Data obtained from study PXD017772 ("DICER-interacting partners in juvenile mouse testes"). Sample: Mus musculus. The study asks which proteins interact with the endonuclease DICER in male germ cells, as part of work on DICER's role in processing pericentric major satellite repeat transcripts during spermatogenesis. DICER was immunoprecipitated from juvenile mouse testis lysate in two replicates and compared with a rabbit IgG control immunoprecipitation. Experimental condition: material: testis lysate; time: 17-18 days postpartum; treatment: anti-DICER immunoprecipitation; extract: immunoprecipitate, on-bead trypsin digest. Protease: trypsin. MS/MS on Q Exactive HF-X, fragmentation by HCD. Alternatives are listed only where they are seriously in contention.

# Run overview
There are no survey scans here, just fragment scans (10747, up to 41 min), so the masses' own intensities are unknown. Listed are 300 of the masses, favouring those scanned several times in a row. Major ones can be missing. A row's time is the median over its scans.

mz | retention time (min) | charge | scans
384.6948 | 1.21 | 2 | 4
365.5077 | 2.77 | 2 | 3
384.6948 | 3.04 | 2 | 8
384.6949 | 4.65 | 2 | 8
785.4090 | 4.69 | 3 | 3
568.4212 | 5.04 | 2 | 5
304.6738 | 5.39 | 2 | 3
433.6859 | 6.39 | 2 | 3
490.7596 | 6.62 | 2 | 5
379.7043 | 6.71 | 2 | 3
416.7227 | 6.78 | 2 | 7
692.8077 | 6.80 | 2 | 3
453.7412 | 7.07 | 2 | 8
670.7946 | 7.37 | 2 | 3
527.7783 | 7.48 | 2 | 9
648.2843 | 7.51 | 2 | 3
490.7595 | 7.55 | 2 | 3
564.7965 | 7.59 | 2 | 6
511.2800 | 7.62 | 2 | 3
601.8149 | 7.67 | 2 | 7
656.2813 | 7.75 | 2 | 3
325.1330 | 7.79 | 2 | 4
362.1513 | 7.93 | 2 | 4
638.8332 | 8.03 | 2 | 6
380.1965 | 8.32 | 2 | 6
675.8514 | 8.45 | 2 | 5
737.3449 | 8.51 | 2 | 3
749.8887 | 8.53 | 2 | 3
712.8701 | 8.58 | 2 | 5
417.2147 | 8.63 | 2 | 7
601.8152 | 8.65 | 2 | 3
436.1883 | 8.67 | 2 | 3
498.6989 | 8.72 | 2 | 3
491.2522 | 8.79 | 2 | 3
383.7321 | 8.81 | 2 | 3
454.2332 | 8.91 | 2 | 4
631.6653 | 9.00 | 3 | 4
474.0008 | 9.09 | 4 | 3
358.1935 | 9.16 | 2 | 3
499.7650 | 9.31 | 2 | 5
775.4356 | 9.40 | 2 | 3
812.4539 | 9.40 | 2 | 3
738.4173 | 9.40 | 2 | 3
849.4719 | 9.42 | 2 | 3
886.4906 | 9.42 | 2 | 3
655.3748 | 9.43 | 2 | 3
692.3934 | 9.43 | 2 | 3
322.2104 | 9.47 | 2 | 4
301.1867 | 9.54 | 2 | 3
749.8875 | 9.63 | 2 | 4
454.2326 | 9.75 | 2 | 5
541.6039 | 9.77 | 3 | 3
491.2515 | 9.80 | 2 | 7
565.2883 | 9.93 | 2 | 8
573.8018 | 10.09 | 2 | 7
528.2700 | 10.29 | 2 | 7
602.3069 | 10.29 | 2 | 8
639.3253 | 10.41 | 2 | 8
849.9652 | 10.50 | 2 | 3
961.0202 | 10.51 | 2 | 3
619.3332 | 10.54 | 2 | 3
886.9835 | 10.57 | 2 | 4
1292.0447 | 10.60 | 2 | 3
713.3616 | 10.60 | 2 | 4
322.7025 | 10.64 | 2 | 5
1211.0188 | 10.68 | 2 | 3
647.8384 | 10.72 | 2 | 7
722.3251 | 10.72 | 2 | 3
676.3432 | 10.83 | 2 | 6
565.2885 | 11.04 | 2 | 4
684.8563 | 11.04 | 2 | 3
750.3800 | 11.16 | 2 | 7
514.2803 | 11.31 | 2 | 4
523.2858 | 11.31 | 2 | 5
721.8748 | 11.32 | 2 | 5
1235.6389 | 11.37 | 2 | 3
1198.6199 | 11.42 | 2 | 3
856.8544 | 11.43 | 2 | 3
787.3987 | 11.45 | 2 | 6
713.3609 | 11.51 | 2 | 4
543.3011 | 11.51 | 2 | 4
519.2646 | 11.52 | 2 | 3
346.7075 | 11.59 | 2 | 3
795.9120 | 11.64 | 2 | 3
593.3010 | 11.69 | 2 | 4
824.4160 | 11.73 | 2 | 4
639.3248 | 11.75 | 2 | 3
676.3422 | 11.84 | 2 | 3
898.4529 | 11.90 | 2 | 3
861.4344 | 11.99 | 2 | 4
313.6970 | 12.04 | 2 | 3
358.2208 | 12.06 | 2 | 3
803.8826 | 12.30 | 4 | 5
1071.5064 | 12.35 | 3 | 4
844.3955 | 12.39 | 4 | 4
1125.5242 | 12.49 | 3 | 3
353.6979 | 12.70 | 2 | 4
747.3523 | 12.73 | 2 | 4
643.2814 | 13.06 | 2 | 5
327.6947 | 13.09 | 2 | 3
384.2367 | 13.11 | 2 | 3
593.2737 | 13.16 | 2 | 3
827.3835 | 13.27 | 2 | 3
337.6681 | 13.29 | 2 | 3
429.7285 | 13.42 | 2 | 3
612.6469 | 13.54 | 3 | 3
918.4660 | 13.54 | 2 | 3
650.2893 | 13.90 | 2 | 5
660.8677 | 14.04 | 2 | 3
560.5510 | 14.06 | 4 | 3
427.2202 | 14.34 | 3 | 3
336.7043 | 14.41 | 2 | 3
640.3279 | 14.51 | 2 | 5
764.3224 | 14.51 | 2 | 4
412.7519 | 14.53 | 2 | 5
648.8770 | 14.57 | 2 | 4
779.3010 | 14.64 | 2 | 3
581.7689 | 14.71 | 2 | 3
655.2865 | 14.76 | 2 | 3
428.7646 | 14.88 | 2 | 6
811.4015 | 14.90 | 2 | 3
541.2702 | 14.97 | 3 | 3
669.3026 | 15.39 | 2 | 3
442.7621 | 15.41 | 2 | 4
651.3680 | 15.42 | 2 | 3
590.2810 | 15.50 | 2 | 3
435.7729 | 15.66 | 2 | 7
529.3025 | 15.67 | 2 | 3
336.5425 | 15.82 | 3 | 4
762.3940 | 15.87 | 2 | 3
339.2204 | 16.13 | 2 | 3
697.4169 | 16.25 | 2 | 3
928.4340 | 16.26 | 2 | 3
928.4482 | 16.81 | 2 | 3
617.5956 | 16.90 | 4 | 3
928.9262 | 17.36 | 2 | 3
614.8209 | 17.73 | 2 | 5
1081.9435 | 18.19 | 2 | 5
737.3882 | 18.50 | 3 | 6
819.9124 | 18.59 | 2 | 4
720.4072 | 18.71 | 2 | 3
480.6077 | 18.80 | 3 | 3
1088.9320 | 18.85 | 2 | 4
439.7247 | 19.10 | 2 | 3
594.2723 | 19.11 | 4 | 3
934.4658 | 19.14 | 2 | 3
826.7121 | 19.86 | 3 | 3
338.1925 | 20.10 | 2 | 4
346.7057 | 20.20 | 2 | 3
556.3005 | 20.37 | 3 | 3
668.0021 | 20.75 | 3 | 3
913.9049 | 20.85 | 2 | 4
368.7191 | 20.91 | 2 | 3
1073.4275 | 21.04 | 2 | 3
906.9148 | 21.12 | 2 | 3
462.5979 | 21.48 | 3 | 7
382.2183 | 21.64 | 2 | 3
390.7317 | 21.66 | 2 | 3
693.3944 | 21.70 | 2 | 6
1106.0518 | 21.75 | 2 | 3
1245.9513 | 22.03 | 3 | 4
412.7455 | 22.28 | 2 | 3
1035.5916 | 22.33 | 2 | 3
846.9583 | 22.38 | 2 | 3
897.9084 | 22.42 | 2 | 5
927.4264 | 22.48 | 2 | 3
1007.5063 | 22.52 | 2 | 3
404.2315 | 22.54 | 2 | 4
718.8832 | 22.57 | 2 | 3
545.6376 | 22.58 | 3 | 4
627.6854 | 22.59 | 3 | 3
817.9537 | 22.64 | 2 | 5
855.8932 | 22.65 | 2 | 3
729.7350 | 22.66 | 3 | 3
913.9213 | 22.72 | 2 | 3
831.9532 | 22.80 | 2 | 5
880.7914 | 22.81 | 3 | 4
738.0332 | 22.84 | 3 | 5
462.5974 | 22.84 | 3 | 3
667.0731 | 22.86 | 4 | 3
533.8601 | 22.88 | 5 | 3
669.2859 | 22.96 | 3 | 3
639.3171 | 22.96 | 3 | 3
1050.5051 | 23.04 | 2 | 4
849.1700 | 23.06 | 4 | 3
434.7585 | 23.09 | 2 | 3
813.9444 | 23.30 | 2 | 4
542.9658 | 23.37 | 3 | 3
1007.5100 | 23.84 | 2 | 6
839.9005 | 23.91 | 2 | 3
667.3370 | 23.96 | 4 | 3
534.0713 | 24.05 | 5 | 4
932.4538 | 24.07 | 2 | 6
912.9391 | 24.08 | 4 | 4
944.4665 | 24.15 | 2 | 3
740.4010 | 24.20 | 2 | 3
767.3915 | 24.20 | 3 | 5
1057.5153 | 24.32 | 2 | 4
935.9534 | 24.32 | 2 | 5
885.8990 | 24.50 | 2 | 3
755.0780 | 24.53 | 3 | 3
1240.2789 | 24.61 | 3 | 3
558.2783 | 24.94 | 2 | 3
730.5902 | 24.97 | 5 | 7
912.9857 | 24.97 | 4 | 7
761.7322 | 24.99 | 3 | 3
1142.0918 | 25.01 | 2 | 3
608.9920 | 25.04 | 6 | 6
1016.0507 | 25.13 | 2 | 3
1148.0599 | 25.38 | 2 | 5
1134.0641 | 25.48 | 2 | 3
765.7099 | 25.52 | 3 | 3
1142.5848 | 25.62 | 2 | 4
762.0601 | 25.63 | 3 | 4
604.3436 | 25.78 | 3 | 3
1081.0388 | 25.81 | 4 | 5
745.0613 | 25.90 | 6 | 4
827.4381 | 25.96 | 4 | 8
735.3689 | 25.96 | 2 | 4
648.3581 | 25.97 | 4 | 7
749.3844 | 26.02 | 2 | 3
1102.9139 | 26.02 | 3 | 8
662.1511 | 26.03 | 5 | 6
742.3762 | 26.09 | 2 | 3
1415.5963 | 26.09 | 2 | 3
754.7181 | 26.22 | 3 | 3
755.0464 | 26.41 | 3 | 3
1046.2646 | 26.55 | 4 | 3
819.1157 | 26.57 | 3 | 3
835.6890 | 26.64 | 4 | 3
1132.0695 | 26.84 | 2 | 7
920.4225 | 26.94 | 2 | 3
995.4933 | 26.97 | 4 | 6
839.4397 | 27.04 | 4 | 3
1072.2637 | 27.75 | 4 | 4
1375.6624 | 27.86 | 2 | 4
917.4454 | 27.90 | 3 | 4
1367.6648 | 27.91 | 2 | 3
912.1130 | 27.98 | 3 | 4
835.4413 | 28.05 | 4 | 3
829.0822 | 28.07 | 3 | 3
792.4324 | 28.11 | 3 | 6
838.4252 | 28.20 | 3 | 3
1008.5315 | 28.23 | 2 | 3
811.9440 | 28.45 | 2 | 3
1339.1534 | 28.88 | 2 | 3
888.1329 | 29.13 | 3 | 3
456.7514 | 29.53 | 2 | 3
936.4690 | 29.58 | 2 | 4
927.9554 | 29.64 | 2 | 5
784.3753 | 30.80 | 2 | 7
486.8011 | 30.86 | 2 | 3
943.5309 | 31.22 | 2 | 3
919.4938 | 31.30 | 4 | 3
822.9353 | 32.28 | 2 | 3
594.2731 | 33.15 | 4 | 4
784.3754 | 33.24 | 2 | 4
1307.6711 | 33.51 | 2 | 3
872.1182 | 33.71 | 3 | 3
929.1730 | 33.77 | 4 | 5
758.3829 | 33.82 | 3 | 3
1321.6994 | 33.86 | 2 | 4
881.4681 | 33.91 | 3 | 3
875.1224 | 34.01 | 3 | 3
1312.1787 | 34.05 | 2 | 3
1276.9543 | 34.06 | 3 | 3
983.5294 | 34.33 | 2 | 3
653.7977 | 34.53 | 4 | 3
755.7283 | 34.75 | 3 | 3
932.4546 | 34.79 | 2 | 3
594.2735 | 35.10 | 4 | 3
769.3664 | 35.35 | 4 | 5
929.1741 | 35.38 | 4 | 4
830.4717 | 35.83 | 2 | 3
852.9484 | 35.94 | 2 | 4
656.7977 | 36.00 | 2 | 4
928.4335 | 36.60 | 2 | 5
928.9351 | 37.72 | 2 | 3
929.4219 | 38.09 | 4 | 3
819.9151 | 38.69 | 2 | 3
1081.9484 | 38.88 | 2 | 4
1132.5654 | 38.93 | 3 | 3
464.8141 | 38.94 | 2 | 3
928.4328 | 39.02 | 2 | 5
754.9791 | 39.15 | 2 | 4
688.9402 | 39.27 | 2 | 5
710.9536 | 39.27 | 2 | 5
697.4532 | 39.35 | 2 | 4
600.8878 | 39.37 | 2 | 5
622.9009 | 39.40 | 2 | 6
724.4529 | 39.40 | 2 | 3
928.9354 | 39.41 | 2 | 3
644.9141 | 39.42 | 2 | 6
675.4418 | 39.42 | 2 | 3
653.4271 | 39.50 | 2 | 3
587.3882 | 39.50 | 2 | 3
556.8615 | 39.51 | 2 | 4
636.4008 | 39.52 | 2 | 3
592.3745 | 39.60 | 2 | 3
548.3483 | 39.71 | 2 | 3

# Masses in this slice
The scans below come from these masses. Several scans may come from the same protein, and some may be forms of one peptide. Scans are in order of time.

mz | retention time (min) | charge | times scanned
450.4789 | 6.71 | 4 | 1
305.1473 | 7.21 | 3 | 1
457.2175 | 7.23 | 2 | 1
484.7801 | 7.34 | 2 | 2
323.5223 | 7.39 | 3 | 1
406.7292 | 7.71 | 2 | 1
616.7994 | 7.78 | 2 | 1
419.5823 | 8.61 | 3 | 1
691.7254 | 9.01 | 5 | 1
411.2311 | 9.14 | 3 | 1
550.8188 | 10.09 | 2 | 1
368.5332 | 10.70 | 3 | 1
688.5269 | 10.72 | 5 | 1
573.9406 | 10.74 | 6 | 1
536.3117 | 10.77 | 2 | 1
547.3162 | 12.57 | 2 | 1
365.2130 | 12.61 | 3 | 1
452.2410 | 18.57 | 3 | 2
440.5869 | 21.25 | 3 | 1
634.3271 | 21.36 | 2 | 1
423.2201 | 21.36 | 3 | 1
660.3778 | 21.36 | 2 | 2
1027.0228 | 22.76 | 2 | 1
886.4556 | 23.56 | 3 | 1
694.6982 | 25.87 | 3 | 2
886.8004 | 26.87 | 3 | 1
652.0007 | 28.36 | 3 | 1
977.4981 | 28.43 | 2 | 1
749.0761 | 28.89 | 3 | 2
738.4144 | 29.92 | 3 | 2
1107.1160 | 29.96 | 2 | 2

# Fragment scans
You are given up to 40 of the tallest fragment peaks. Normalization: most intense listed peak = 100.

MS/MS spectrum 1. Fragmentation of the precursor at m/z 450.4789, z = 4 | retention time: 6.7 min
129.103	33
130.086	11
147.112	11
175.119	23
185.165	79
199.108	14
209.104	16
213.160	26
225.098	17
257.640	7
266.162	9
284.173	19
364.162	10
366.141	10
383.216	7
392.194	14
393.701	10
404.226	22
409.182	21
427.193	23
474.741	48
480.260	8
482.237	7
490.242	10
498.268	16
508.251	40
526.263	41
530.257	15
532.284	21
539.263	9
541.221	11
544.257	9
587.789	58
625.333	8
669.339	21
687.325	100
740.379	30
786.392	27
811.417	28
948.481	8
Putative peptide: HSTTVVPEHAAHQGATR (confidence 99%)
From: Endoribonuclease Dicer (Dicer1, Q8R418)
Marked peaks: y1 175.119 | internal HA 209.104 | b2 225.098 | y5-H2O 2+ 257.640 | internal PEH 364.162 | y11 3+ 392.194 | y4 404.226 | b4-H2O 409.182 | b4 427.193 | y9 2+ 474.741 | a5 498.268 | b5-H2O 508.251 | b5 526.263 | y5 532.284 | y10 2+ 539.263 | y11 2+ 587.789 | b6 625.333 | y6 669.339 | y7 740.379 | y8 811.417 | y9 948.481

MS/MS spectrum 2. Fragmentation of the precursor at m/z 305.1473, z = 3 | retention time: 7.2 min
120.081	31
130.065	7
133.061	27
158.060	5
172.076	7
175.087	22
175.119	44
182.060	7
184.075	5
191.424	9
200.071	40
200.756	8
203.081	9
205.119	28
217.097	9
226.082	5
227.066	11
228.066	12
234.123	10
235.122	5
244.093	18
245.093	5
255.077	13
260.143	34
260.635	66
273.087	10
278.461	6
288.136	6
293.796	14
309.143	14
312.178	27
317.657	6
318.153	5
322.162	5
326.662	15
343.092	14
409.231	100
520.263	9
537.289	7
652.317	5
Putative peptide: NFDQPHR (confidence 99%)
From: Endoribonuclease Dicer (Dicer1, Q8R418)
Marked peaks: imm F 120.081 | y1 175.119 | y3 2+ 205.119 | a2 234.123 | internal DQ 244.093 | b2-NH3 245.093 | y4-NH3 2+ 260.635 | y2 312.178 | y5-H2O 2+ 317.657 | y5 2+ 326.662 | y3 409.231 | y4-NH3 520.263 | y4 537.289 | y5 652.317

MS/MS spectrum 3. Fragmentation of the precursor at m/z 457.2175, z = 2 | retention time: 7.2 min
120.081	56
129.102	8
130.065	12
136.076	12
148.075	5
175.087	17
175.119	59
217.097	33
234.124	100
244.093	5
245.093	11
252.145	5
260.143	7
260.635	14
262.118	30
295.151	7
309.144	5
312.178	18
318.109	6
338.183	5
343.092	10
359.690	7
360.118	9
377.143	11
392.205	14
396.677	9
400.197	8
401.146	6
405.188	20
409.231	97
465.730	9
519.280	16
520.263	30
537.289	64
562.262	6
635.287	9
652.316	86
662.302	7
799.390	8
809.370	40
The same neutral mass as scan 2, at another charge and at about the same time. The peaks in common include scan 2's y1, y2, y3, y4 and y5.
Putative peptide: NFDQPHR (confidence 99%)
From: Endoribonuclease Dicer (Dicer1, Q8R418)
Marked peaks: imm F 120.081 | y1 175.119 | a2 234.124 | internal DQ 244.093 | b2-NH3 245.093 | y4-NH3 2+ 260.635 | b2 262.118 | y2-NH3 295.151 | y2 312.178 | b3-NH3 360.118 | b3 377.143 | y3-NH3 392.205 | y6 2+ 400.197 | y3 409.231 | y4-H2O 519.280 | y4-NH3 520.263 | y4 537.289 | y5-NH3 635.287 | y5 652.316 | y6 799.390

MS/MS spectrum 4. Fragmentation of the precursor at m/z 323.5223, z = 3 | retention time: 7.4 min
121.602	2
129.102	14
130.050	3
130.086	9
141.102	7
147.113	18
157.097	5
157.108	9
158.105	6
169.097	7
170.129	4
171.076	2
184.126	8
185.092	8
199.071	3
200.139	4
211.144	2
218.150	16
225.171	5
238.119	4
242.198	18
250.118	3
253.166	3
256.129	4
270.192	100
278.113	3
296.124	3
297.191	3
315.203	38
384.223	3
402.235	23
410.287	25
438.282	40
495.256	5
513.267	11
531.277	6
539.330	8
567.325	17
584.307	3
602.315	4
Putative peptide: RLPAESPAK (confidence 99%)
From: Endoribonuclease Dicer (Dicer1, Q8R418)
Marked peaks: y1-H2O 129.102 | y1-NH3 130.086 | internal PA-CO 141.102 | y1 147.113 | internal SP-CO 157.097 | y3 2+ 158.105 | internal PA 169.097 | b3 2+ 184.126 | internal SP 185.092 | y2-H2O 200.139 | internal LP 211.144 | y2 218.150 | internal SPA-H2O 238.119 | a2 242.198 | b2-NH3 253.166 | internal SPA 256.129 | b2 270.192 | y3-H2O 297.191 | y3 315.203 | y4-H2O 384.223 | y4 402.235 | a4 410.287 | b4 438.282 | y5-H2O 513.267 | y5 531.277 | a5 539.330 | b5 567.325 | y6-H2O 584.307 | y6 602.315

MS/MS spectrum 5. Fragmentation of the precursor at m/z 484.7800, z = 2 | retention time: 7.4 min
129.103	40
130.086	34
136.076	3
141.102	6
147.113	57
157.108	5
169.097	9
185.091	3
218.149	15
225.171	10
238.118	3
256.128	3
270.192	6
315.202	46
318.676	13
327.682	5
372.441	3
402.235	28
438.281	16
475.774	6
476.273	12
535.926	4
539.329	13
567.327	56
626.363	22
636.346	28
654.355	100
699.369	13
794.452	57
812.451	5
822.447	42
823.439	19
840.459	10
The same neutral mass as scan 4, at another charge and at about the same time. Recurring here: that scan's b2, b4, b5, y1, y2, y3 and y4.
Putative peptide: RLPAESPAK (confidence 99%)
From: Endoribonuclease Dicer (Dicer1, Q8R418)
Marked peaks: y1-H2O 129.103 | y1-NH3 130.086 | internal PA-CO 141.102 | y1 147.113 | internal PA 169.097 | internal SP 185.091 | y2 218.149 | internal SPA-H2O 238.118 | internal SPA 256.128 | b2 270.192 | y3 315.202 | b6-H2O 2+ 318.676 | b6 2+ 327.682 | y4 402.235 | b4 438.281 | precursor-H2O 2+ 475.774 | a5 539.329 | b5 567.327 | a6 626.363 | b6-H2O 636.346 | b6 654.355 | y7 699.369 | a8 794.452 | y8 812.451 | b8 822.447

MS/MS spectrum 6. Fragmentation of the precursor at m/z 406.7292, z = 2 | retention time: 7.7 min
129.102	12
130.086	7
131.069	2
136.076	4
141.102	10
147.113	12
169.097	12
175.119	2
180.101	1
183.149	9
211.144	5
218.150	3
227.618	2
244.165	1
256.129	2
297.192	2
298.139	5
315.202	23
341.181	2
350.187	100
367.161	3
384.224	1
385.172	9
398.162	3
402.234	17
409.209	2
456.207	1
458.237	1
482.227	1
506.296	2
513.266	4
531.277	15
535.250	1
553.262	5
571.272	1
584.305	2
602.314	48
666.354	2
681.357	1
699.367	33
Against scan 4, this peptide measures about 156.10 Da lighter. The peaks in common include scan 4's y1, y2, y3, y4, y5 and y6.
Putative peptide: LPAESPAK (confidence 99%)
From: Endoribonuclease Dicer (Dicer1, Q8R418)
Marked peaks: y1-H2O 129.102 | y1-NH3 130.086 | internal PA-CO 141.102 | y1 147.113 | internal PA 169.097 | a2 183.149 | b2 211.144 | y2 218.150 | internal SPA 256.129 | y3-H2O 297.192 | internal PAE 298.139 | y3 315.202 | y7-H2O 2+ 341.181 | y7 2+ 350.187 | y4-H2O 384.224 | internal PAES 385.172 | y4 402.234 | internal PAESP 482.227 | y5-H2O 513.266 | y5 531.277 | internal PAESPA 553.262 | y6-H2O 584.305 | y6 602.314 | y7-H2O 681.357 | y7 699.367

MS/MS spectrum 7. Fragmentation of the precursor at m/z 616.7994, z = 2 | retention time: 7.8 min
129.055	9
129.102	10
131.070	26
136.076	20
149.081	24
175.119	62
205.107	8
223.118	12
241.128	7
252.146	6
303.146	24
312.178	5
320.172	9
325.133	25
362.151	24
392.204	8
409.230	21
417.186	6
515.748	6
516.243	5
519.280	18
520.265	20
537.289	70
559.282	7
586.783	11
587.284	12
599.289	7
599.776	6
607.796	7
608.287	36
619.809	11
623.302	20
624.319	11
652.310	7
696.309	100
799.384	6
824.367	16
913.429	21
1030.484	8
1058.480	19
Compared with scan 3, this peptide measures about 319.16 Da heavier. Recurring here: that scan's y1, y2, y3, y4, y5 and y6. Moved by the same mass: scan 3's b3 to 696.309 (b5 here).
Putative peptide: YRNFDQPHR (confidence 99%)
From: Endoribonuclease Dicer (Dicer1, Q8R418)
Marked peaks: imm Y 136.076 | y1 175.119 | b2-NH3 303.146 | y2 312.178 | b2 320.172 | y3-NH3 392.204 | y3 409.230 | b3-NH3 417.186 | y4-H2O 519.280 | y4-NH3 520.265 | y4 537.289 | precursor-H2O 2+ 607.796 | precursor-NH3 2+ 608.287 | y5 652.310 | b5 696.309 | y6 799.384 | b6 824.367 | y7 913.429 | a8 1030.484 | b8 1058.480

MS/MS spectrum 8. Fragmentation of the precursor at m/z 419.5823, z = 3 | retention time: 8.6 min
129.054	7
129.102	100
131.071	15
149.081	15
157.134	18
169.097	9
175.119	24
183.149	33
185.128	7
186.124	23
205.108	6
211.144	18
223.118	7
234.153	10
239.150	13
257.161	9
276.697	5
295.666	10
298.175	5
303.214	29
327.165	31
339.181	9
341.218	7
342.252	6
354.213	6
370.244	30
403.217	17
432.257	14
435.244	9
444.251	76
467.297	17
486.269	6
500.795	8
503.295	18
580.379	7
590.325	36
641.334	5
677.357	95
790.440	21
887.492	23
Putative peptide: GKALPLSSAEKR (confidence 99%)
From: Endoribonuclease Dicer (Dicer1, Q8R418)
Marked peaks: internal AL-CO 157.134 | b2-NH3 169.097 | y1 175.119 | internal LP-CO 183.149 | internal AL 185.128 | b2 186.124 | internal LP 211.144 | b5 2+ 234.153 | b3-H2O 239.150 | b3 257.161 | y5 2+ 295.666 | internal PLS 298.175 | y2 303.214 | y6 2+ 339.181 | a4 342.252 | b4 370.244 | y3 432.257 | y8-H2O 2+ 435.244 | y8 2+ 444.251 | b5 467.297 | y4-NH3 486.269 | y9 2+ 500.795 | y4 503.295 | b6 580.379 | y5 590.325 | y6 677.357 | y7 790.440 | y8 887.492

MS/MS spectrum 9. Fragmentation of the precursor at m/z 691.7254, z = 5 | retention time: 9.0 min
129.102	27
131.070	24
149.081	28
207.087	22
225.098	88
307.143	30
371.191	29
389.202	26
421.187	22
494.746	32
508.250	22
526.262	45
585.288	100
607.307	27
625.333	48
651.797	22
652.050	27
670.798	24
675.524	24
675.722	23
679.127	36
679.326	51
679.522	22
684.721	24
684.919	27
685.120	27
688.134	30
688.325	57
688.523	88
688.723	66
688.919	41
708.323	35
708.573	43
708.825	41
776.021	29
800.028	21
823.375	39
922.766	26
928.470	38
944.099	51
Against scan 1, the neutral mass is about 1655.70 Da heavier. Recurring here: that scan's b2, b5 and b6. Moved by the same mass, divided by the ion's charge: scan 1's y11 3+ to 944.099 (y25 3+ here).
Putative peptide: HSTTVVPEHAAHQGATRPSLENHDQM[+15.9949]SVNC[+57.0215]K (confidence 60%)
From: Endoribonuclease Dicer (Dicer1, Q8R418), if the peptide is right
Marked peaks: y1-H2O 129.102 | b2-H2O 207.087 | b2 225.098 | y2 307.143 | internal STTV 389.202 | y3 421.187 | b9 2+ 494.746 | b5-H2O 508.250 | b5 526.262 | b6 625.333 | precursor-NH3 5+ 688.325 | precursor-NH3 5+ M+1 688.523 | precursor-NH3 5+ M+2 688.723 | precursor-NH3 5+ M+3 688.919 | y25 3+ 944.099

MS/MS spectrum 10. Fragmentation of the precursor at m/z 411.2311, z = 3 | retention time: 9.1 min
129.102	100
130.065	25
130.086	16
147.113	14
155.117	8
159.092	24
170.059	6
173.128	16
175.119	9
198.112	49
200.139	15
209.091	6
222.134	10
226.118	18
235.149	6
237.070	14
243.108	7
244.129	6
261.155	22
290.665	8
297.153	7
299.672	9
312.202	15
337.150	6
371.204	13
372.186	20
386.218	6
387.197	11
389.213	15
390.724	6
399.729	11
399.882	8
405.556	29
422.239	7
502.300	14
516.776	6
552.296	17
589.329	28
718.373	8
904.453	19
Putative peptide: KAKWESLQNK (confidence 99%)
From: Endoribonuclease Dicer (Dicer1, Q8R418)
Marked peaks: y1-H2O 129.102 | y1-NH3 130.086 | y1 147.113 | imm W 159.092 | b2 200.139 | internal QN 243.108 | y2-NH3 244.129 | y2 261.155 | y3-H2O 371.204 | y3-NH3 372.186 | internal AKW 386.218 | y3 389.213 | precursor-NH3 3+ 405.556 | b7 2+ 422.239 | y4 502.300 | y8 2+ 516.776 | y9 2+ 552.296 | y5 589.329 | y6 718.373 | y7 904.453

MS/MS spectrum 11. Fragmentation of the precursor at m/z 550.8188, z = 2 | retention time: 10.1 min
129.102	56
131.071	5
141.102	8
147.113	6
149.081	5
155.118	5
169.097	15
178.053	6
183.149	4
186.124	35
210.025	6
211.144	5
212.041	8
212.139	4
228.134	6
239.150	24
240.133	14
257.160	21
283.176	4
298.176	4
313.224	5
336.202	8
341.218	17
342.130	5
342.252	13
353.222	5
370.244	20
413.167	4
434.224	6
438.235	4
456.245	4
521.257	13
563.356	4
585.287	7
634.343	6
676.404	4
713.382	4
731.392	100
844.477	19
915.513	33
Compared with scan 8, this peptide measures about 156.10 Da lighter. Shared peaks include scan 8's b2, b3 and b4. Moved by the same mass: scan 8's y2 to 147.113 (y1 here), y5 to 434.224 (y4 here), y6 to 521.257 (y5 here), y7 to 634.343 (y6 here), y8 to 731.392 (y7 here).
Putative peptide: GKALPLSSAEK (confidence 99%)
From: Endoribonuclease Dicer (Dicer1, Q8R418)
Marked peaks: y1-H2O 129.102 | y1 147.113 | b2-NH3 169.097 | internal LP-CO 183.149 | b2 186.124 | internal LP 211.144 | b3-H2O 239.150 | b3-NH3 240.133 | b3 257.160 | internal PLS 298.176 | internal KAL 313.224 | a4 342.252 | b4-NH3 353.222 | b4 370.244 | y4 434.224 | internal PLSSA 456.245 | y5 521.257 | b6-NH3 563.356 | internal PLSSAE 585.287 | y6 634.343 | y7-H2O 713.382 | y7 731.392 | y8 844.477 | y9 915.513

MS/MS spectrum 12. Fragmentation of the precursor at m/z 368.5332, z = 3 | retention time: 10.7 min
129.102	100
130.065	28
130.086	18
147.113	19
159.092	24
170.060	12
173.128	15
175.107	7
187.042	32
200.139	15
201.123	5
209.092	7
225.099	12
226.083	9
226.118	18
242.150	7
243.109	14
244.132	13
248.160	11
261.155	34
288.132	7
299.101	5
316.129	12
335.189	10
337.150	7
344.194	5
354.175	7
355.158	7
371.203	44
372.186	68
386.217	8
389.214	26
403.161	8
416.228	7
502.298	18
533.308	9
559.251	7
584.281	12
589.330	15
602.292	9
Relative to scan 10, this peptide measures about 128.09 Da lighter. The peaks in common include that scan's y1, y2, y3, y4 and y5.
Putative peptide: AKWESLQNK (confidence 99%)
From: Endoribonuclease Dicer (Dicer1, Q8R418)
Marked peaks: y1-H2O 129.102 | y1-NH3 130.086 | y1 147.113 | imm W 159.092 | internal SL-CO 173.128 | b2 200.139 | internal SL 201.123 | internal LQ 242.150 | internal QN 243.109 | y2-NH3 244.132 | y2 261.155 | internal WE-CO 288.132 | internal WE 316.129 | y3-H2O 371.203 | y3-NH3 372.186 | b3 386.217 | y3 389.214 | internal WES 403.161 | y4 502.298 | b5-H2O 584.281 | y5 589.330 | b5 602.292

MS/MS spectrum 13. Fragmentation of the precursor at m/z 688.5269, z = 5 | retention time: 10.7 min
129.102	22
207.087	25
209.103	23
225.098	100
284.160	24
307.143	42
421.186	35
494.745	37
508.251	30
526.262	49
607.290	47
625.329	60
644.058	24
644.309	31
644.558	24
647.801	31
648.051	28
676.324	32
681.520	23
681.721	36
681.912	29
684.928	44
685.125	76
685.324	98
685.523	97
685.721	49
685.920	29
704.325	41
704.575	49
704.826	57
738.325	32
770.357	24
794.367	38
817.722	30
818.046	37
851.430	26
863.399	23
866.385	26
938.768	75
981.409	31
Relative to scan 1, the neutral mass is about 1639.71 Da heavier. The peaks in common include that scan's b2, b5 and b6. Shifted by that mass, divided by the ion's charge: scan 1's y11 3+ to 938.768 (y25 3+ here).
Putative peptide: HSTTVVPEHAAHQGATRPSLENHDQMSVNC[+57.0215]K (confidence 90%)
From: Endoribonuclease Dicer (Dicer1, Q8R418)
Marked peaks: y1-H2O 129.102 | b2-H2O 207.087 | internal HA 209.103 | b2 225.098 | y2 307.143 | y3 421.186 | b9 2+ 494.745 | b5-H2O 508.251 | b5 526.262 | y5 607.290 | b6 625.329 | precursor-H2O 5+ 684.928 | precursor-NH3 5+ 685.125 | precursor-NH3 5+ M+1 685.324 | precursor-NH3 5+ M+2 685.523 | precursor-NH3 5+ M+3 685.721 | y6 738.325 | y20 3+ 770.357 | y22 3+ 817.722 | b8 851.430 | y23 3+ 863.399 | y7 866.385 | y25 3+ 938.768 | y8 981.409

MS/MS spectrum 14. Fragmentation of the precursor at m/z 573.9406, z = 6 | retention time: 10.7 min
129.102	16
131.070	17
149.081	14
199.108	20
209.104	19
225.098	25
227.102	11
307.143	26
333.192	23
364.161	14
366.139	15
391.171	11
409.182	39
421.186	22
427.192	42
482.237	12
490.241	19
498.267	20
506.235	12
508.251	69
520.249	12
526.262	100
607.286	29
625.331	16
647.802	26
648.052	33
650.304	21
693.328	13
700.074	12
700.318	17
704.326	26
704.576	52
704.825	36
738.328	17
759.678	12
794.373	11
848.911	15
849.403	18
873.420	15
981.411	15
The same neutral mass as scan 13, at another charge and at about the same time. The peaks in common include that scan's b2, b5, b6, y2, y3, y5, y6 and y8.
Putative peptide: HSTTVVPEHAAHQGATRPSLENHDQMSVNC[+57.0215]K (confidence 90%)
From: Endoribonuclease Dicer (Dicer1, Q8R418)
Marked peaks: y1-H2O 129.102 | internal PE-CO 199.108 | internal HA 209.104 | b2 225.098 | internal PE 227.102 | y2 307.143 | internal PEH 364.161 | b4-H2O 409.182 | y3 421.186 | b4 427.192 | a5 498.267 | internal PEHAA 506.235 | b5-H2O 508.251 | y4 520.249 | b5 526.262 | y5 607.286 | b6 625.331 | y6 738.328 | y8 981.411

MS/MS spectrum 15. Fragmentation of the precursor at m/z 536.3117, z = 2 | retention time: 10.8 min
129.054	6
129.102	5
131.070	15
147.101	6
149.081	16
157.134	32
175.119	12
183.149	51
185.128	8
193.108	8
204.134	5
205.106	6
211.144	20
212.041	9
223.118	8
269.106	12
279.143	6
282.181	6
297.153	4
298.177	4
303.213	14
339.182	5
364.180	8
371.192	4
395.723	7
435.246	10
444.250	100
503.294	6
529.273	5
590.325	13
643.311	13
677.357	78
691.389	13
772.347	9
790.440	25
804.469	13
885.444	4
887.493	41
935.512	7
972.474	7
Against scan 8, the neutral mass is about 185.12 Da lighter. The peaks in common include that scan's y2, y4, y5, y6, y6 2+, y7, y8 and y8 2+. Shifted by that mass: that scan's b4 to 185.128 (b2 here), b5 to 282.181 (b3 here).
Putative peptide: ALPLSSAEKR (confidence 99%)
From: Endoribonuclease Dicer (Dicer1, Q8R418)
Marked peaks: a2 157.134 | y1 175.119 | internal LP-CO 183.149 | b2 185.128 | internal LP 211.144 | b3 282.181 | internal PLS 298.177 | y2 303.213 | y6 2+ 339.182 | y7 2+ 395.723 | y8-H2O 2+ 435.246 | y8 2+ 444.250 | y4 503.294 | y5 590.325 | y6 677.357 | y7 790.440 | y8 887.493

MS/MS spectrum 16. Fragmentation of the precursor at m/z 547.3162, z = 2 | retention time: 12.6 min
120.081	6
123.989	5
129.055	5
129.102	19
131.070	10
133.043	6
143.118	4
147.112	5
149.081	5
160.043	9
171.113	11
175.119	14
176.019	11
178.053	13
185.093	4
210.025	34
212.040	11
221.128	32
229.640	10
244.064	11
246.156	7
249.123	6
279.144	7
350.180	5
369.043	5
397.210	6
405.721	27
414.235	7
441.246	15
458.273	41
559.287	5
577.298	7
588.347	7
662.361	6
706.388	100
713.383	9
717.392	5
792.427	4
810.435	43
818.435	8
Putative peptide: IGIPSTKYSK (confidence 99%)
From: Endoribonuclease Dicer (Dicer1, Q8R418)
Marked peaks: y1-H2O 129.102 | a2 143.118 | y1 147.112 | b2 171.113 | y3 397.210 | y7 2+ 405.721 | y6 713.383 | y7-H2O 792.427 | y7 810.435

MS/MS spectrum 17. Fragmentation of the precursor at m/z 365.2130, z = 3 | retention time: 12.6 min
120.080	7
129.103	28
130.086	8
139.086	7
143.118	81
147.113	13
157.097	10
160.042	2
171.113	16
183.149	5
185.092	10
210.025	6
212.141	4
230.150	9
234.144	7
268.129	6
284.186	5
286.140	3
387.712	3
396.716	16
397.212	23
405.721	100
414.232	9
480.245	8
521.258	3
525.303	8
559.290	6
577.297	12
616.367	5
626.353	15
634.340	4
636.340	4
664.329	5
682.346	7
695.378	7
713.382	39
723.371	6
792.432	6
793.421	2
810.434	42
Same neutral mass as scan 16, at another charge and at about the same time. Recurring here: that scan's b2, y1, y3, y6, y7 and y7 2+.
Putative peptide: IGIPSTKYSK (confidence 99%)
From: Endoribonuclease Dicer (Dicer1, Q8R418)
Marked peaks: y1-H2O 129.103 | y1-NH3 130.086 | a2 143.118 | y1 147.113 | internal PS-CO 157.097 | b2 171.113 | internal PS 185.092 | internal TK-H2O 212.141 | internal TK 230.150 | y2 234.144 | internal PST-H2O 268.129 | internal PST 286.140 | y7-H2O 2+ 396.716 | y3 397.212 | y7 2+ 405.721 | internal PSTK 414.232 | internal STKY 480.245 | y4 525.303 | internal PSTKY 577.297 | y5 626.353 | internal PSTKYS 664.329 | y6-H2O 695.378 | y6 713.382 | y7-H2O 792.432 | y7 810.434

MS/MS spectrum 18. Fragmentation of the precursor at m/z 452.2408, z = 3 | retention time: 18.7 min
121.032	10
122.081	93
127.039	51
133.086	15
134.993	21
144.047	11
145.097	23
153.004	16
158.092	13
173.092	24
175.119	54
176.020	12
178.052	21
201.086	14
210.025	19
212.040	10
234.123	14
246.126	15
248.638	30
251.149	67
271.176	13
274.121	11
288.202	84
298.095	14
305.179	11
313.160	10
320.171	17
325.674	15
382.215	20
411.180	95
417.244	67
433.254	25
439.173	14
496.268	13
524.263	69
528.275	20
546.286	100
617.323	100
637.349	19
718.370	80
Putative peptide: LHC[+57.0215]LLTAEELR (confidence 99%)
From: Endoribonuclease Dicer (Dicer1, Q8R418)
Marked peaks: internal TA-CO 145.097 | y1-NH3 158.092 | internal TA 173.092 | y1 175.119 | internal AE 201.086 | internal C[+57.0215]L-CO 246.126 | b2 251.149 | y2-NH3 271.176 | internal C[+57.0215]L 274.121 | y2 288.202 | internal HC[+57.0215] 298.095 | b3 411.180 | y3 417.244 | a4 496.268 | b4 524.263 | y4-H2O 528.275 | y4 546.286 | y5 617.323 | b5 637.349 | y6 718.370

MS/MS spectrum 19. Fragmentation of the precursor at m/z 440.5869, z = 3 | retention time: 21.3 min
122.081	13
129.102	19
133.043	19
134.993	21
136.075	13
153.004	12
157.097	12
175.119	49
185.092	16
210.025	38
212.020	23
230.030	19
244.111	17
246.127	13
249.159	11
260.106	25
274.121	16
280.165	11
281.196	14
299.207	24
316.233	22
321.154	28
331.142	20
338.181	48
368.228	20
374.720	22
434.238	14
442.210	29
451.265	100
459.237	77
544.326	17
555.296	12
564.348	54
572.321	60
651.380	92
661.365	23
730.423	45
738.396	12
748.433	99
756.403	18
Putative peptide: KAVC[+57.0215]LPSILYR (confidence 99%)
From: Endoribonuclease Dicer (Dicer1, Q8R418)
Marked peaks: imm C(cam) 133.043 | imm Y 136.075 | internal PS-CO 157.097 | y1 175.119 | internal PS 185.092 | internal C[+57.0215]L-CO 246.127 | internal VC[+57.0215] 260.106 | internal C[+57.0215]L 274.121 | b3-H2O 281.196 | b3 299.207 | y2-NH3 321.154 | internal AVC[+57.0215] 331.142 | y2 338.181 | y6 2+ 374.720 | y3-NH3 434.238 | b4-NH3 442.210 | y3 451.265 | b4 459.237 | a5 544.326 | b5-NH3 555.296 | y4 564.348 | b5 572.321 | y5 651.380 | y6-H2O 730.423 | b7-H2O 738.396 | y6 748.433 | b7 756.403

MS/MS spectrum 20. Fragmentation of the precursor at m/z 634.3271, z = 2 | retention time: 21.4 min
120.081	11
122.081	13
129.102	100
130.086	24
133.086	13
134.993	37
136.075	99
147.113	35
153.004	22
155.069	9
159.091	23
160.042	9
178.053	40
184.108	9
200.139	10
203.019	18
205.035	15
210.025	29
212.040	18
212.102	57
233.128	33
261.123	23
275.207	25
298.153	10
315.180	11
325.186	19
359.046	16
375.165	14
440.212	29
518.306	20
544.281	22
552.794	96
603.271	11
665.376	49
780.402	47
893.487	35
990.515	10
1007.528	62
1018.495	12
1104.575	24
Putative peptide: YPNLDFGWKK (confidence 99%)
From: Endoribonuclease Dicer (Dicer1, Q8R418)
Marked peaks: imm F 120.081 | y1-H2O 129.102 | y1-NH3 130.086 | imm Y 136.075 | y1 147.113 | imm W 159.091 | internal PN-CO 184.108 | internal PN 212.102 | a2 233.128 | b2 261.123 | y2 275.207 | internal WK 315.180 | internal PNL 325.186 | b3 375.165 | internal PNLD 440.212 | y4 518.306 | y9-NH3 2+ 544.281 | y9 2+ 552.794 | b5 603.271 | y5 665.376 | y6 780.402 | y7 893.487 | y8 1007.528 | y9 1104.575

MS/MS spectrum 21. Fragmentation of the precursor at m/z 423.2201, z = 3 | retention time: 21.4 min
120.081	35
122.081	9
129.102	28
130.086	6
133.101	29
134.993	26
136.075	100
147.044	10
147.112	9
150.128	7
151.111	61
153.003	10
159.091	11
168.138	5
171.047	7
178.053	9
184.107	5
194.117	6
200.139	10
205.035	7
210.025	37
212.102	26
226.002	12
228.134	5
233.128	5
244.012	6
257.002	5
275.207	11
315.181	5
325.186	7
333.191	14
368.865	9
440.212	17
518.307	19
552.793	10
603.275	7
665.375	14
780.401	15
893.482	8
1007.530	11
The same neutral mass as scan 20, in a different charge state and at about the same time. The peaks in common include scan 20's y1, y2, y4, y5, y6, y7, y8 and y9 2+.
Putative peptide: YPNLDFGWKK (confidence 99%)
From: Endoribonuclease Dicer (Dicer1, Q8R418)
Marked peaks: imm F 120.081 | y1-H2O 129.102 | y1-NH3 130.086 | imm Y 136.075 | y1 147.112 | imm W 159.091 | internal PN-CO 184.107 | internal NL-CO 200.139 | internal PN 212.102 | internal NL 228.134 | a2 233.128 | y2 275.207 | internal WK 315.181 | internal PNL 325.186 | y5 2+ 333.191 | y9 3+ 368.865 | internal PNLD 440.212 | y4 518.307 | y9 2+ 552.793 | b5 603.275 | y5 665.375 | y6 780.401 | y7 893.482 | y8 1007.530

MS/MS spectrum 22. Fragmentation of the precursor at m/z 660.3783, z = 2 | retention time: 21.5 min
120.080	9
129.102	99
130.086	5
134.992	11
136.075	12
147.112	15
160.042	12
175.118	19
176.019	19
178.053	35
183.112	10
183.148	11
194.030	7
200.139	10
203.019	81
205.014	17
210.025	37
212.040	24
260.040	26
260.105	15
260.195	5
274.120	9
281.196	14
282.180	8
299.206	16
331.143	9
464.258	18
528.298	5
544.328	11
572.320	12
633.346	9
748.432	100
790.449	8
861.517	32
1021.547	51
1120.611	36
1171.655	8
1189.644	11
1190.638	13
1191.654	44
The same neutral mass as scan 19, at another charge and at about the same time. Shared peaks include that scan's b3, b5, y1 and y6.
Putative peptide: KAVC[+57.0215]LPSILYR (confidence 99%)
From: Endoribonuclease Dicer (Dicer1, Q8R418)
Marked peaks: imm Y 136.075 | y1 175.118 | b2-NH3 183.112 | b2 200.139 | internal VC[+57.0215] 260.105 | internal C[+57.0215]L 274.120 | b3-H2O 281.196 | b3-NH3 282.180 | b3 299.206 | internal AVC[+57.0215] 331.143 | a5 544.328 | b5 572.320 | y6 748.432 | y7 861.517 | y8 1021.547 | y9 1120.611 | y10 1191.654

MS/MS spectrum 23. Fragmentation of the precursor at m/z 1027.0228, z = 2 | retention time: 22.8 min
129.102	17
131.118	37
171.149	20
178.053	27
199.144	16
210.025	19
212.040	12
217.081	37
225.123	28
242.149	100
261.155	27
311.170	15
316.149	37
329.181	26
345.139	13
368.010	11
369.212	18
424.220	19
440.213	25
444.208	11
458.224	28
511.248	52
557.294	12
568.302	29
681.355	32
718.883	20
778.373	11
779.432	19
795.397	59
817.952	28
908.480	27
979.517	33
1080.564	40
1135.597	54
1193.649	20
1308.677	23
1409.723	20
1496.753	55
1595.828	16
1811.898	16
Putative peptide: LQSEVSTDLTAINGLSYNK (confidence 99%)
From: Endoribonuclease Dicer (Dicer1, Q8R418)
Marked peaks: y1-H2O 129.102 | internal SE 217.081 | b2-NH3 225.123 | b2 242.149 | y2 261.155 | b3-H2O 311.170 | internal SEV 316.149 | b3 329.181 | internal QSE 345.139 | y3 424.220 | b4-H2O 440.213 | internal QSEV 444.208 | b4 458.224 | y4 511.248 | b5 557.294 | y6 681.355 | y7-NH3 778.373 | y7 795.397 | y8 908.480 | y9 979.517 | y10 1080.564 | y11 1193.649 | y12 1308.677 | y13 1409.723 | y14 1496.753 | y15 1595.828 | y17 1811.898

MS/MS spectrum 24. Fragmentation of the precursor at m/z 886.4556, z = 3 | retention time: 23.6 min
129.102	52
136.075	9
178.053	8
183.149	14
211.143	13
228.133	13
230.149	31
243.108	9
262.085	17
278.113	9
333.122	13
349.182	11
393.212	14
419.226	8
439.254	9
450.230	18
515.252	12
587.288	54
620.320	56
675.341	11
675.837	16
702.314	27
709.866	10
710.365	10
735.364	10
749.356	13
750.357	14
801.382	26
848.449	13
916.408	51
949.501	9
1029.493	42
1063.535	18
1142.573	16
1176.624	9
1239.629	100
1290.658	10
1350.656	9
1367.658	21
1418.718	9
Putative peptide: TKYNLDLTNLNQPLLDVDHTSSR (confidence 99%)
From: Endoribonuclease Dicer (Dicer1, Q8R418)
Marked peaks: imm Y 136.075 | internal PL-CO 183.149 | internal PL 211.143 | internal NL 228.133 | b2 230.149 | internal NQ 243.108 | internal YN 278.113 | y3 349.182 | b3 393.212 | internal PLLD 439.254 | y4 450.230 | y9 2+ 515.252 | y5 587.288 | y11 2+ 620.320 | y12-H2O 2+ 675.341 | y12-NH3 2+ 675.837 | y6 702.314 | b12 2+ 709.866 | b12 2+ M+1 710.365 | b6 735.364 | y7 801.382 | b7 848.449 | y8 916.408 | b8 949.501 | y9 1029.493 | b9 1063.535 | y10 1142.573 | b10 1176.624 | y11 1239.629 | b11 1290.658 | y12-NH3 1350.656 | b12 1418.718

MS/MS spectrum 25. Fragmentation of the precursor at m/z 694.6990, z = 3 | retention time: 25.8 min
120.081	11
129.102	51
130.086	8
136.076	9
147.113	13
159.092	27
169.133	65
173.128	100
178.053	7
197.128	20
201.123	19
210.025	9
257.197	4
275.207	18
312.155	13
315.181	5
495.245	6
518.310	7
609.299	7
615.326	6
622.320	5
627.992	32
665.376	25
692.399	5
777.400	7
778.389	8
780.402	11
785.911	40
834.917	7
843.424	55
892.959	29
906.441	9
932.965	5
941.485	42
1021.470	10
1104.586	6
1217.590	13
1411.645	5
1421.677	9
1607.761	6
Relative to scan 20, the neutral mass is about 814.44 Da heavier. Shared peaks include scan 20's y1, y2, y4, y5, y6 and y9.
Putative peptide: SLPVDFRYPNLDFGWKK (confidence 99%)
From: Endoribonuclease Dicer (Dicer1, Q8R418)
Marked peaks: imm F 120.081 | y1-H2O 129.102 | y1-NH3 130.086 | imm Y 136.076 | y1 147.113 | imm W 159.092 | internal PV-CO 169.133 | a2 173.128 | internal PV 197.128 | b2 201.123 | y2-H2O 257.197 | y2 275.207 | internal PVD 312.155 | internal WK 315.181 | y4 518.310 | internal PVDFR 615.326 | y15 3+ 627.992 | y5 665.376 | y12-NH3 2+ 777.400 | internal PVDFRY 778.389 | y6 780.402 | y12 2+ 785.911 | y13-NH3 2+ 834.917 | y13 2+ 843.424 | y14 2+ 892.959 | y15-NH3 2+ 932.965 | y15 2+ 941.485 | y9 1104.586

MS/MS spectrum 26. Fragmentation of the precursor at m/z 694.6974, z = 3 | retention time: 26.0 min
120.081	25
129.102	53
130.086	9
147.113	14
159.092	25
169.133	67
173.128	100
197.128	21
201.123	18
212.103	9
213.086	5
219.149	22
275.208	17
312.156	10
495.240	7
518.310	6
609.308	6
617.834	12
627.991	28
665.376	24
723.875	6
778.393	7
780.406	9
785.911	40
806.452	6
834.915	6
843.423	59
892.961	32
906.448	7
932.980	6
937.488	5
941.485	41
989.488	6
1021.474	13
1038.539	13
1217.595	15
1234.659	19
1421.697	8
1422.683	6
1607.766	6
Same precursor as scan 25 and at about the same time. The peaks in common include scan 25's y4, y5, y6, y12 2+, y13 2+, y14 2+, y15 2+ and y15 3+.
Putative peptide: SLPVDFRYPNLDFGWKK (confidence 99%)
From: Endoribonuclease Dicer (Dicer1, Q8R418)
Marked peaks: imm F 120.081 | y1-H2O 129.102 | y1-NH3 130.086 | y1 147.113 | imm W 159.092 | internal PV-CO 169.133 | a2 173.128 | internal PV 197.128 | b2 201.123 | internal PN 212.103 | y2 275.208 | internal PVD 312.156 | y4 518.310 | y15 3+ 627.991 | y5 665.376 | internal PVDFRY 778.393 | y6 780.406 | y12 2+ 785.911 | y13-NH3 2+ 834.915 | y13 2+ 843.423 | y14 2+ 892.961 | y15-NH3 2+ 932.980 | y15 2+ 941.485
Probably co-isolated: VFGPTIVAHTVPNPDPVTMFQDIKR, charge 4, m/z 695.62; its peaks: y6 806.452 | y7 937.488 | y8 1038.539 | y10 1234.659

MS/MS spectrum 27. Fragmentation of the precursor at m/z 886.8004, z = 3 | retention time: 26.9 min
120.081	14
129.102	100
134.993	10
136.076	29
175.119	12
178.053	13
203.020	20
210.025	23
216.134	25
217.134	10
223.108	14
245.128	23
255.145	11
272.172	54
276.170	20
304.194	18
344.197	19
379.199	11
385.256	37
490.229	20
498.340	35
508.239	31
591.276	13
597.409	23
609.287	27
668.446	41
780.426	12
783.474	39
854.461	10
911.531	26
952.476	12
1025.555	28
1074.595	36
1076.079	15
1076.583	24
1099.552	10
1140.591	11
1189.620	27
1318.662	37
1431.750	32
Putative peptide: YSKETPFVFKLEDYQDAVIIPR (confidence 99%)
From: Endoribonuclease Dicer (Dicer1, Q8R418)
Marked peaks: imm F 120.081 | imm Y 136.076 | y1 175.119 | internal SK 216.134 | internal PF-CO 217.134 | a2 223.108 | internal PF 245.128 | y2-NH3 255.145 | y2 272.172 | internal FK 276.170 | internal PFV 344.197 | b3 379.199 | y3 385.256 | b4-H2O 490.229 | y4 498.340 | b4 508.239 | b5-H2O 591.276 | y5 597.409 | b5 609.287 | y6 668.446 | y13 2+ 780.426 | y7 783.474 | y8 911.531 | b8 952.476 | y17 2+ 1025.555 | y9 1074.595 | y18 2+ 1076.079 | y18 2+ M+1 1076.583 | b9 1099.552 | y19 2+ 1140.591 | y10 1189.620 | y11 1318.662 | y12 1431.750

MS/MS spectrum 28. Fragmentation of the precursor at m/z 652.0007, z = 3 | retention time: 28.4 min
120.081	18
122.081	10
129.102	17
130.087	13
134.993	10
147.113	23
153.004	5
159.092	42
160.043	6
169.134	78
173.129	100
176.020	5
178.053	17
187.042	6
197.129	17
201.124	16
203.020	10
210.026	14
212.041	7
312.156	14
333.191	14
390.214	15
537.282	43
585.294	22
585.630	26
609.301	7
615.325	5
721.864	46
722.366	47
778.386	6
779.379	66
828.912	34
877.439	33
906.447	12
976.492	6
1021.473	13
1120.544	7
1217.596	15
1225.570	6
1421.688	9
Compared with scan 26, this peptide measures about 128.09 Da lighter. Recurring here: scan 26's b2 and y1. Shifted by that mass, divided by the ion's charge: that scan's y4 to 390.214 (y3 here), y5 to 537.282 (y4 here), y12 2+ to 721.864 (y11 2+ here), y13 2+ to 779.379 (y12 2+ here), y14 2+ to 828.912 (y13 2+ here).
Putative peptide: SLPVDFRYPNLDFGWK (confidence 99%)
From: Endoribonuclease Dicer (Dicer1, Q8R418)
Marked peaks: imm F 120.081 | y1-H2O 129.102 | y1-NH3 130.087 | y1 147.113 | imm W 159.092 | internal PV-CO 169.134 | a2 173.129 | internal PV 197.129 | b2 201.124 | internal PVD 312.156 | y2 333.191 | y3 390.214 | y4 537.282 | y14 3+ 585.294 | y14 3+ M+1 585.630 | internal PVDFR 615.325 | y11 2+ 721.864 | y11 2+ M+1 722.366 | internal PVDFRY 778.386 | y12 2+ 779.379 | y13 2+ 828.912 | y14 2+ 877.439 | y8 976.492

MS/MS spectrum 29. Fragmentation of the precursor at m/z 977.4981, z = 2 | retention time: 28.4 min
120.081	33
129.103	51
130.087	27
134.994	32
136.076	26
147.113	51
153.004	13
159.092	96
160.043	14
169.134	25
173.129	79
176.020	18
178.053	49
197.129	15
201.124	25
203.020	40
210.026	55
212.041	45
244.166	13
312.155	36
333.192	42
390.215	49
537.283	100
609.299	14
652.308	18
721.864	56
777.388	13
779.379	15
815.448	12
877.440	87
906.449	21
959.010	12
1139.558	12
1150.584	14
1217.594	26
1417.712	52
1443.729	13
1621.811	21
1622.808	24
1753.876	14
Same neutral mass as scan 28, at another charge and at about the same time. Recurring here: scan 28's b2, y1, y2, y3, y4, y11 2+, y12 2+ and y14 2+.
Putative peptide: SLPVDFRYPNLDFGWK (confidence 99%)
From: Endoribonuclease Dicer (Dicer1, Q8R418)
Marked peaks: imm F 120.081 | y1-H2O 129.103 | y1-NH3 130.087 | imm Y 136.076 | y1 147.113 | imm W 159.092 | internal PV-CO 169.134 | a2 173.129 | internal PV 197.129 | b2 201.124 | internal PVD 312.155 | y2 333.192 | y3 390.215 | y4 537.283 | y5 652.308 | y11 2+ 721.864 | y12 2+ 779.379 | b7 815.448 | y14 2+ 877.440 | y9 1139.558 | b12 1417.712 | b14 1621.811 | b14 M+1 1622.808 | y14 1753.876

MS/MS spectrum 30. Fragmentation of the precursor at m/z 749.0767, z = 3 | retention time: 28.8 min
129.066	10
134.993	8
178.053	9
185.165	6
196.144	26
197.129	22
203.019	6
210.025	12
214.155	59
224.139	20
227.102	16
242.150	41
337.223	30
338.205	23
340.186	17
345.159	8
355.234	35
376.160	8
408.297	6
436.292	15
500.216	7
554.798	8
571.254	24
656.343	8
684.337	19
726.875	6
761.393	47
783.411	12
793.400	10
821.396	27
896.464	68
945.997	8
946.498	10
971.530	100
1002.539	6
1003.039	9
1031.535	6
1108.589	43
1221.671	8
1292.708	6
Putative peptide: QILVPELC[+57.0215]AIHPIPASLW[+31.9898]R (confidence 85%)
From: Endoribonuclease Dicer (Dicer1, Q8R418)
Marked peaks: internal VP 197.129 | a2 214.155 | b2-H2O 224.139 | internal PE 227.102 | b2 242.150 | b3-H2O 337.223 | b3-NH3 338.205 | internal PEL 340.186 | internal LC[+57.0215]A 345.159 | b3 355.234 | y2-NH3 376.160 | b4-H2O 436.292 | internal PELC[+57.0215] 500.216 | y9 2+ 554.798 | internal PELC[+57.0215]A 571.254 | internal PELC[+57.0215]AI 684.337 | y12 2+ 726.875 | y6 761.393 | y13 2+ 783.411 | y15 2+ 896.464 | y16 2+ 945.997 | y16 2+ M+1 946.498 | y8 971.530 | y17 2+ 1002.539 | y17 2+ M+1 1003.039 | y9 1108.589 | y10 1221.671 | y11 1292.708

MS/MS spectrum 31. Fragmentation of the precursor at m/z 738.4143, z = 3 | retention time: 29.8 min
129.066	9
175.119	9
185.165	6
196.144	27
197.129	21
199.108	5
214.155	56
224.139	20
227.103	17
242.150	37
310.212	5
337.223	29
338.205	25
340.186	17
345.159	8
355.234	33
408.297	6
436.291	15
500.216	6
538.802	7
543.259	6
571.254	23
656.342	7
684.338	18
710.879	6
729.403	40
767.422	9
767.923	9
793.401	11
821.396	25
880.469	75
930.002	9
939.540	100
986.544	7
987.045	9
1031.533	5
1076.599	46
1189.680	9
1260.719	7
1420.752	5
Compared with scan 30, this peptide measures about 31.99 Da lighter. Shared peaks include that scan's b2 and b3. Moved by the same mass, divided by the ion's charge: scan 30's y6 to 729.403, y8 to 939.540, y9 to 1076.599, y9 2+ to 538.802, y10 to 1189.680.
Putative peptide: QILVPELC[+57.0215]AIHPIPASLWR (confidence 99%)
From: Endoribonuclease Dicer (Dicer1, Q8R418)
Marked peaks: y1 175.119 | internal VP 197.129 | internal PE-CO 199.108 | a2 214.155 | b2-H2O 224.139 | internal PE 227.103 | b2 242.150 | internal LVP 310.212 | b3-H2O 337.223 | b3-NH3 338.205 | internal PEL 340.186 | internal LC[+57.0215]A 345.159 | b3 355.234 | b4-H2O 436.291 | internal PELC[+57.0215] 500.216 | y9 2+ 538.802 | internal PELC[+57.0215]A 571.254 | internal PELC[+57.0215]AI 684.338 | y12 2+ 710.879 | y6 729.403 | y13 2+ 767.422 | y13 2+ M+1 767.923 | y15 2+ 880.469 | y16 2+ 930.002 | y8 939.540 | y17 2+ 986.544 | y17 2+ M+1 987.045 | y9 1076.599 | y10 1189.680 | y11 1260.719 | y12 1420.752

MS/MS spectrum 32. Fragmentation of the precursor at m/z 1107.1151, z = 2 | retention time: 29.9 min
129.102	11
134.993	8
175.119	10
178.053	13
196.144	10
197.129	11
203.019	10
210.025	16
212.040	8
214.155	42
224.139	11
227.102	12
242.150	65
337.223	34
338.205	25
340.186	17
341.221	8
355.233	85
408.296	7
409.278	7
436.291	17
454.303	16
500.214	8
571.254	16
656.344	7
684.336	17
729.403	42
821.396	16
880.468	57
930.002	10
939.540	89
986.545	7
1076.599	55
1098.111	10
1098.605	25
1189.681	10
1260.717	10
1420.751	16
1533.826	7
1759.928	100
Same neutral mass as scan 31, in a different charge state and at about the same time. The peaks in common include that scan's y8, y9, y10, y11, y12, y15 2+, y16 2+ and y17 2+.
Putative peptide: QILVPELC[+57.0215]AIHPIPASLWR (confidence 99%)
From: Endoribonuclease Dicer (Dicer1, Q8R418)
Marked peaks: y1 175.119 | internal VP 197.129 | a2 214.155 | b2-H2O 224.139 | internal PE 227.102 | b2 242.150 | b3-H2O 337.223 | b3-NH3 338.205 | internal PEL 340.186 | b3 355.233 | b4-H2O 436.291 | b4 454.303 | internal PELC[+57.0215] 500.214 | internal PELC[+57.0215]A 571.254 | internal PELC[+57.0215]AI 684.336 | y6 729.403 | y15 2+ 880.468 | y16 2+ 930.002 | y8 939.540 | y17 2+ 986.545 | y9 1076.599 | precursor-H2O 2+ 1098.111 | precursor-NH3 2+ 1098.605 | y10 1189.681 | y11 1260.717 | y12 1420.751 | y13 1533.826 | y15 1759.928

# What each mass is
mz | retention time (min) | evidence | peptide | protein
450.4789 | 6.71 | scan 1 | HSTTVVPEHAAHQGATR | Dicer1
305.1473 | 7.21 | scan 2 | NFDQPHR | Dicer1
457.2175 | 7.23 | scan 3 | NFDQPHR | Dicer1
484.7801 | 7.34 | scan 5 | RLPAESPAK | Dicer1
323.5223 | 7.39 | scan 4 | RLPAESPAK | Dicer1
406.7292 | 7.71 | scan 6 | LPAESPAK | Dicer1
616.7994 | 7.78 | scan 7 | YRNFDQPHR | Dicer1
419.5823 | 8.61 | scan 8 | GKALPLSSAEKR | Dicer1
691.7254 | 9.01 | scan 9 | HSTTVVPEHAAHQGATRPSLENHDQM[+15.9949]SVNC[+57.0215]K (uncertain) | Dicer1, if the peptide is right
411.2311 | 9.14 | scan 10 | KAKWESLQNK | Dicer1
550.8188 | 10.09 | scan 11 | GKALPLSSAEK | Dicer1
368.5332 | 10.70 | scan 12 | AKWESLQNK | Dicer1
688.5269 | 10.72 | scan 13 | HSTTVVPEHAAHQGATRPSLENHDQMSVNC[+57.0215]K | Dicer1
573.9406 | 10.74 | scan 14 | HSTTVVPEHAAHQGATRPSLENHDQMSVNC[+57.0215]K | Dicer1
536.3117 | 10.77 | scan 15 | ALPLSSAEKR | Dicer1
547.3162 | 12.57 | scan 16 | IGIPSTKYSK | Dicer1
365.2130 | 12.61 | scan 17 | IGIPSTKYSK | Dicer1
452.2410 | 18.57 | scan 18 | LHC[+57.0215]LLTAEELR | Dicer1
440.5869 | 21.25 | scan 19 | KAVC[+57.0215]LPSILYR | Dicer1
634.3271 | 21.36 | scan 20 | YPNLDFGWKK | Dicer1
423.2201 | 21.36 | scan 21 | YPNLDFGWKK | Dicer1
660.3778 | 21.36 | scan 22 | KAVC[+57.0215]LPSILYR | Dicer1
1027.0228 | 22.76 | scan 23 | LQSEVSTDLTAINGLSYNK | Dicer1
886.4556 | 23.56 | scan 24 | TKYNLDLTNLNQPLLDVDHTSSR | Dicer1
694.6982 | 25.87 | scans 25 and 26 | SLPVDFRYPNLDFGWKK | Dicer1
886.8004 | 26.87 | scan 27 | YSKETPFVFKLEDYQDAVIIPR | Dicer1
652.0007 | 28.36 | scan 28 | SLPVDFRYPNLDFGWK | Dicer1
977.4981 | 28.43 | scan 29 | SLPVDFRYPNLDFGWK | Dicer1
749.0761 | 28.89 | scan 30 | QILVPELC[+57.0215]AIHPIPASLW[+31.9898]R | Dicer1
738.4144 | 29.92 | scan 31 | QILVPELC[+57.0215]AIHPIPASLWR | Dicer1
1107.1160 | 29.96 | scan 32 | QILVPELC[+57.0215]AIHPIPASLWR | Dicer1

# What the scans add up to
- Scans 1, 2, 3, 4, 5, 6, 7, 8, 10, 11, 12, 13, 14, 15, 16, 17, 18, 19, 20, 21, 22, 23, 24, 25, 26, 27, 28, 29, 30, 31 and 32: 21 peptides of Endoribonuclease Dicer (Dicer1, Q8R418). These scans cover residues 907-944, 974-996, 1009-1071, 1084-1100 and 1124-1182 of its 1916 residues. Scan 9 may belong here too.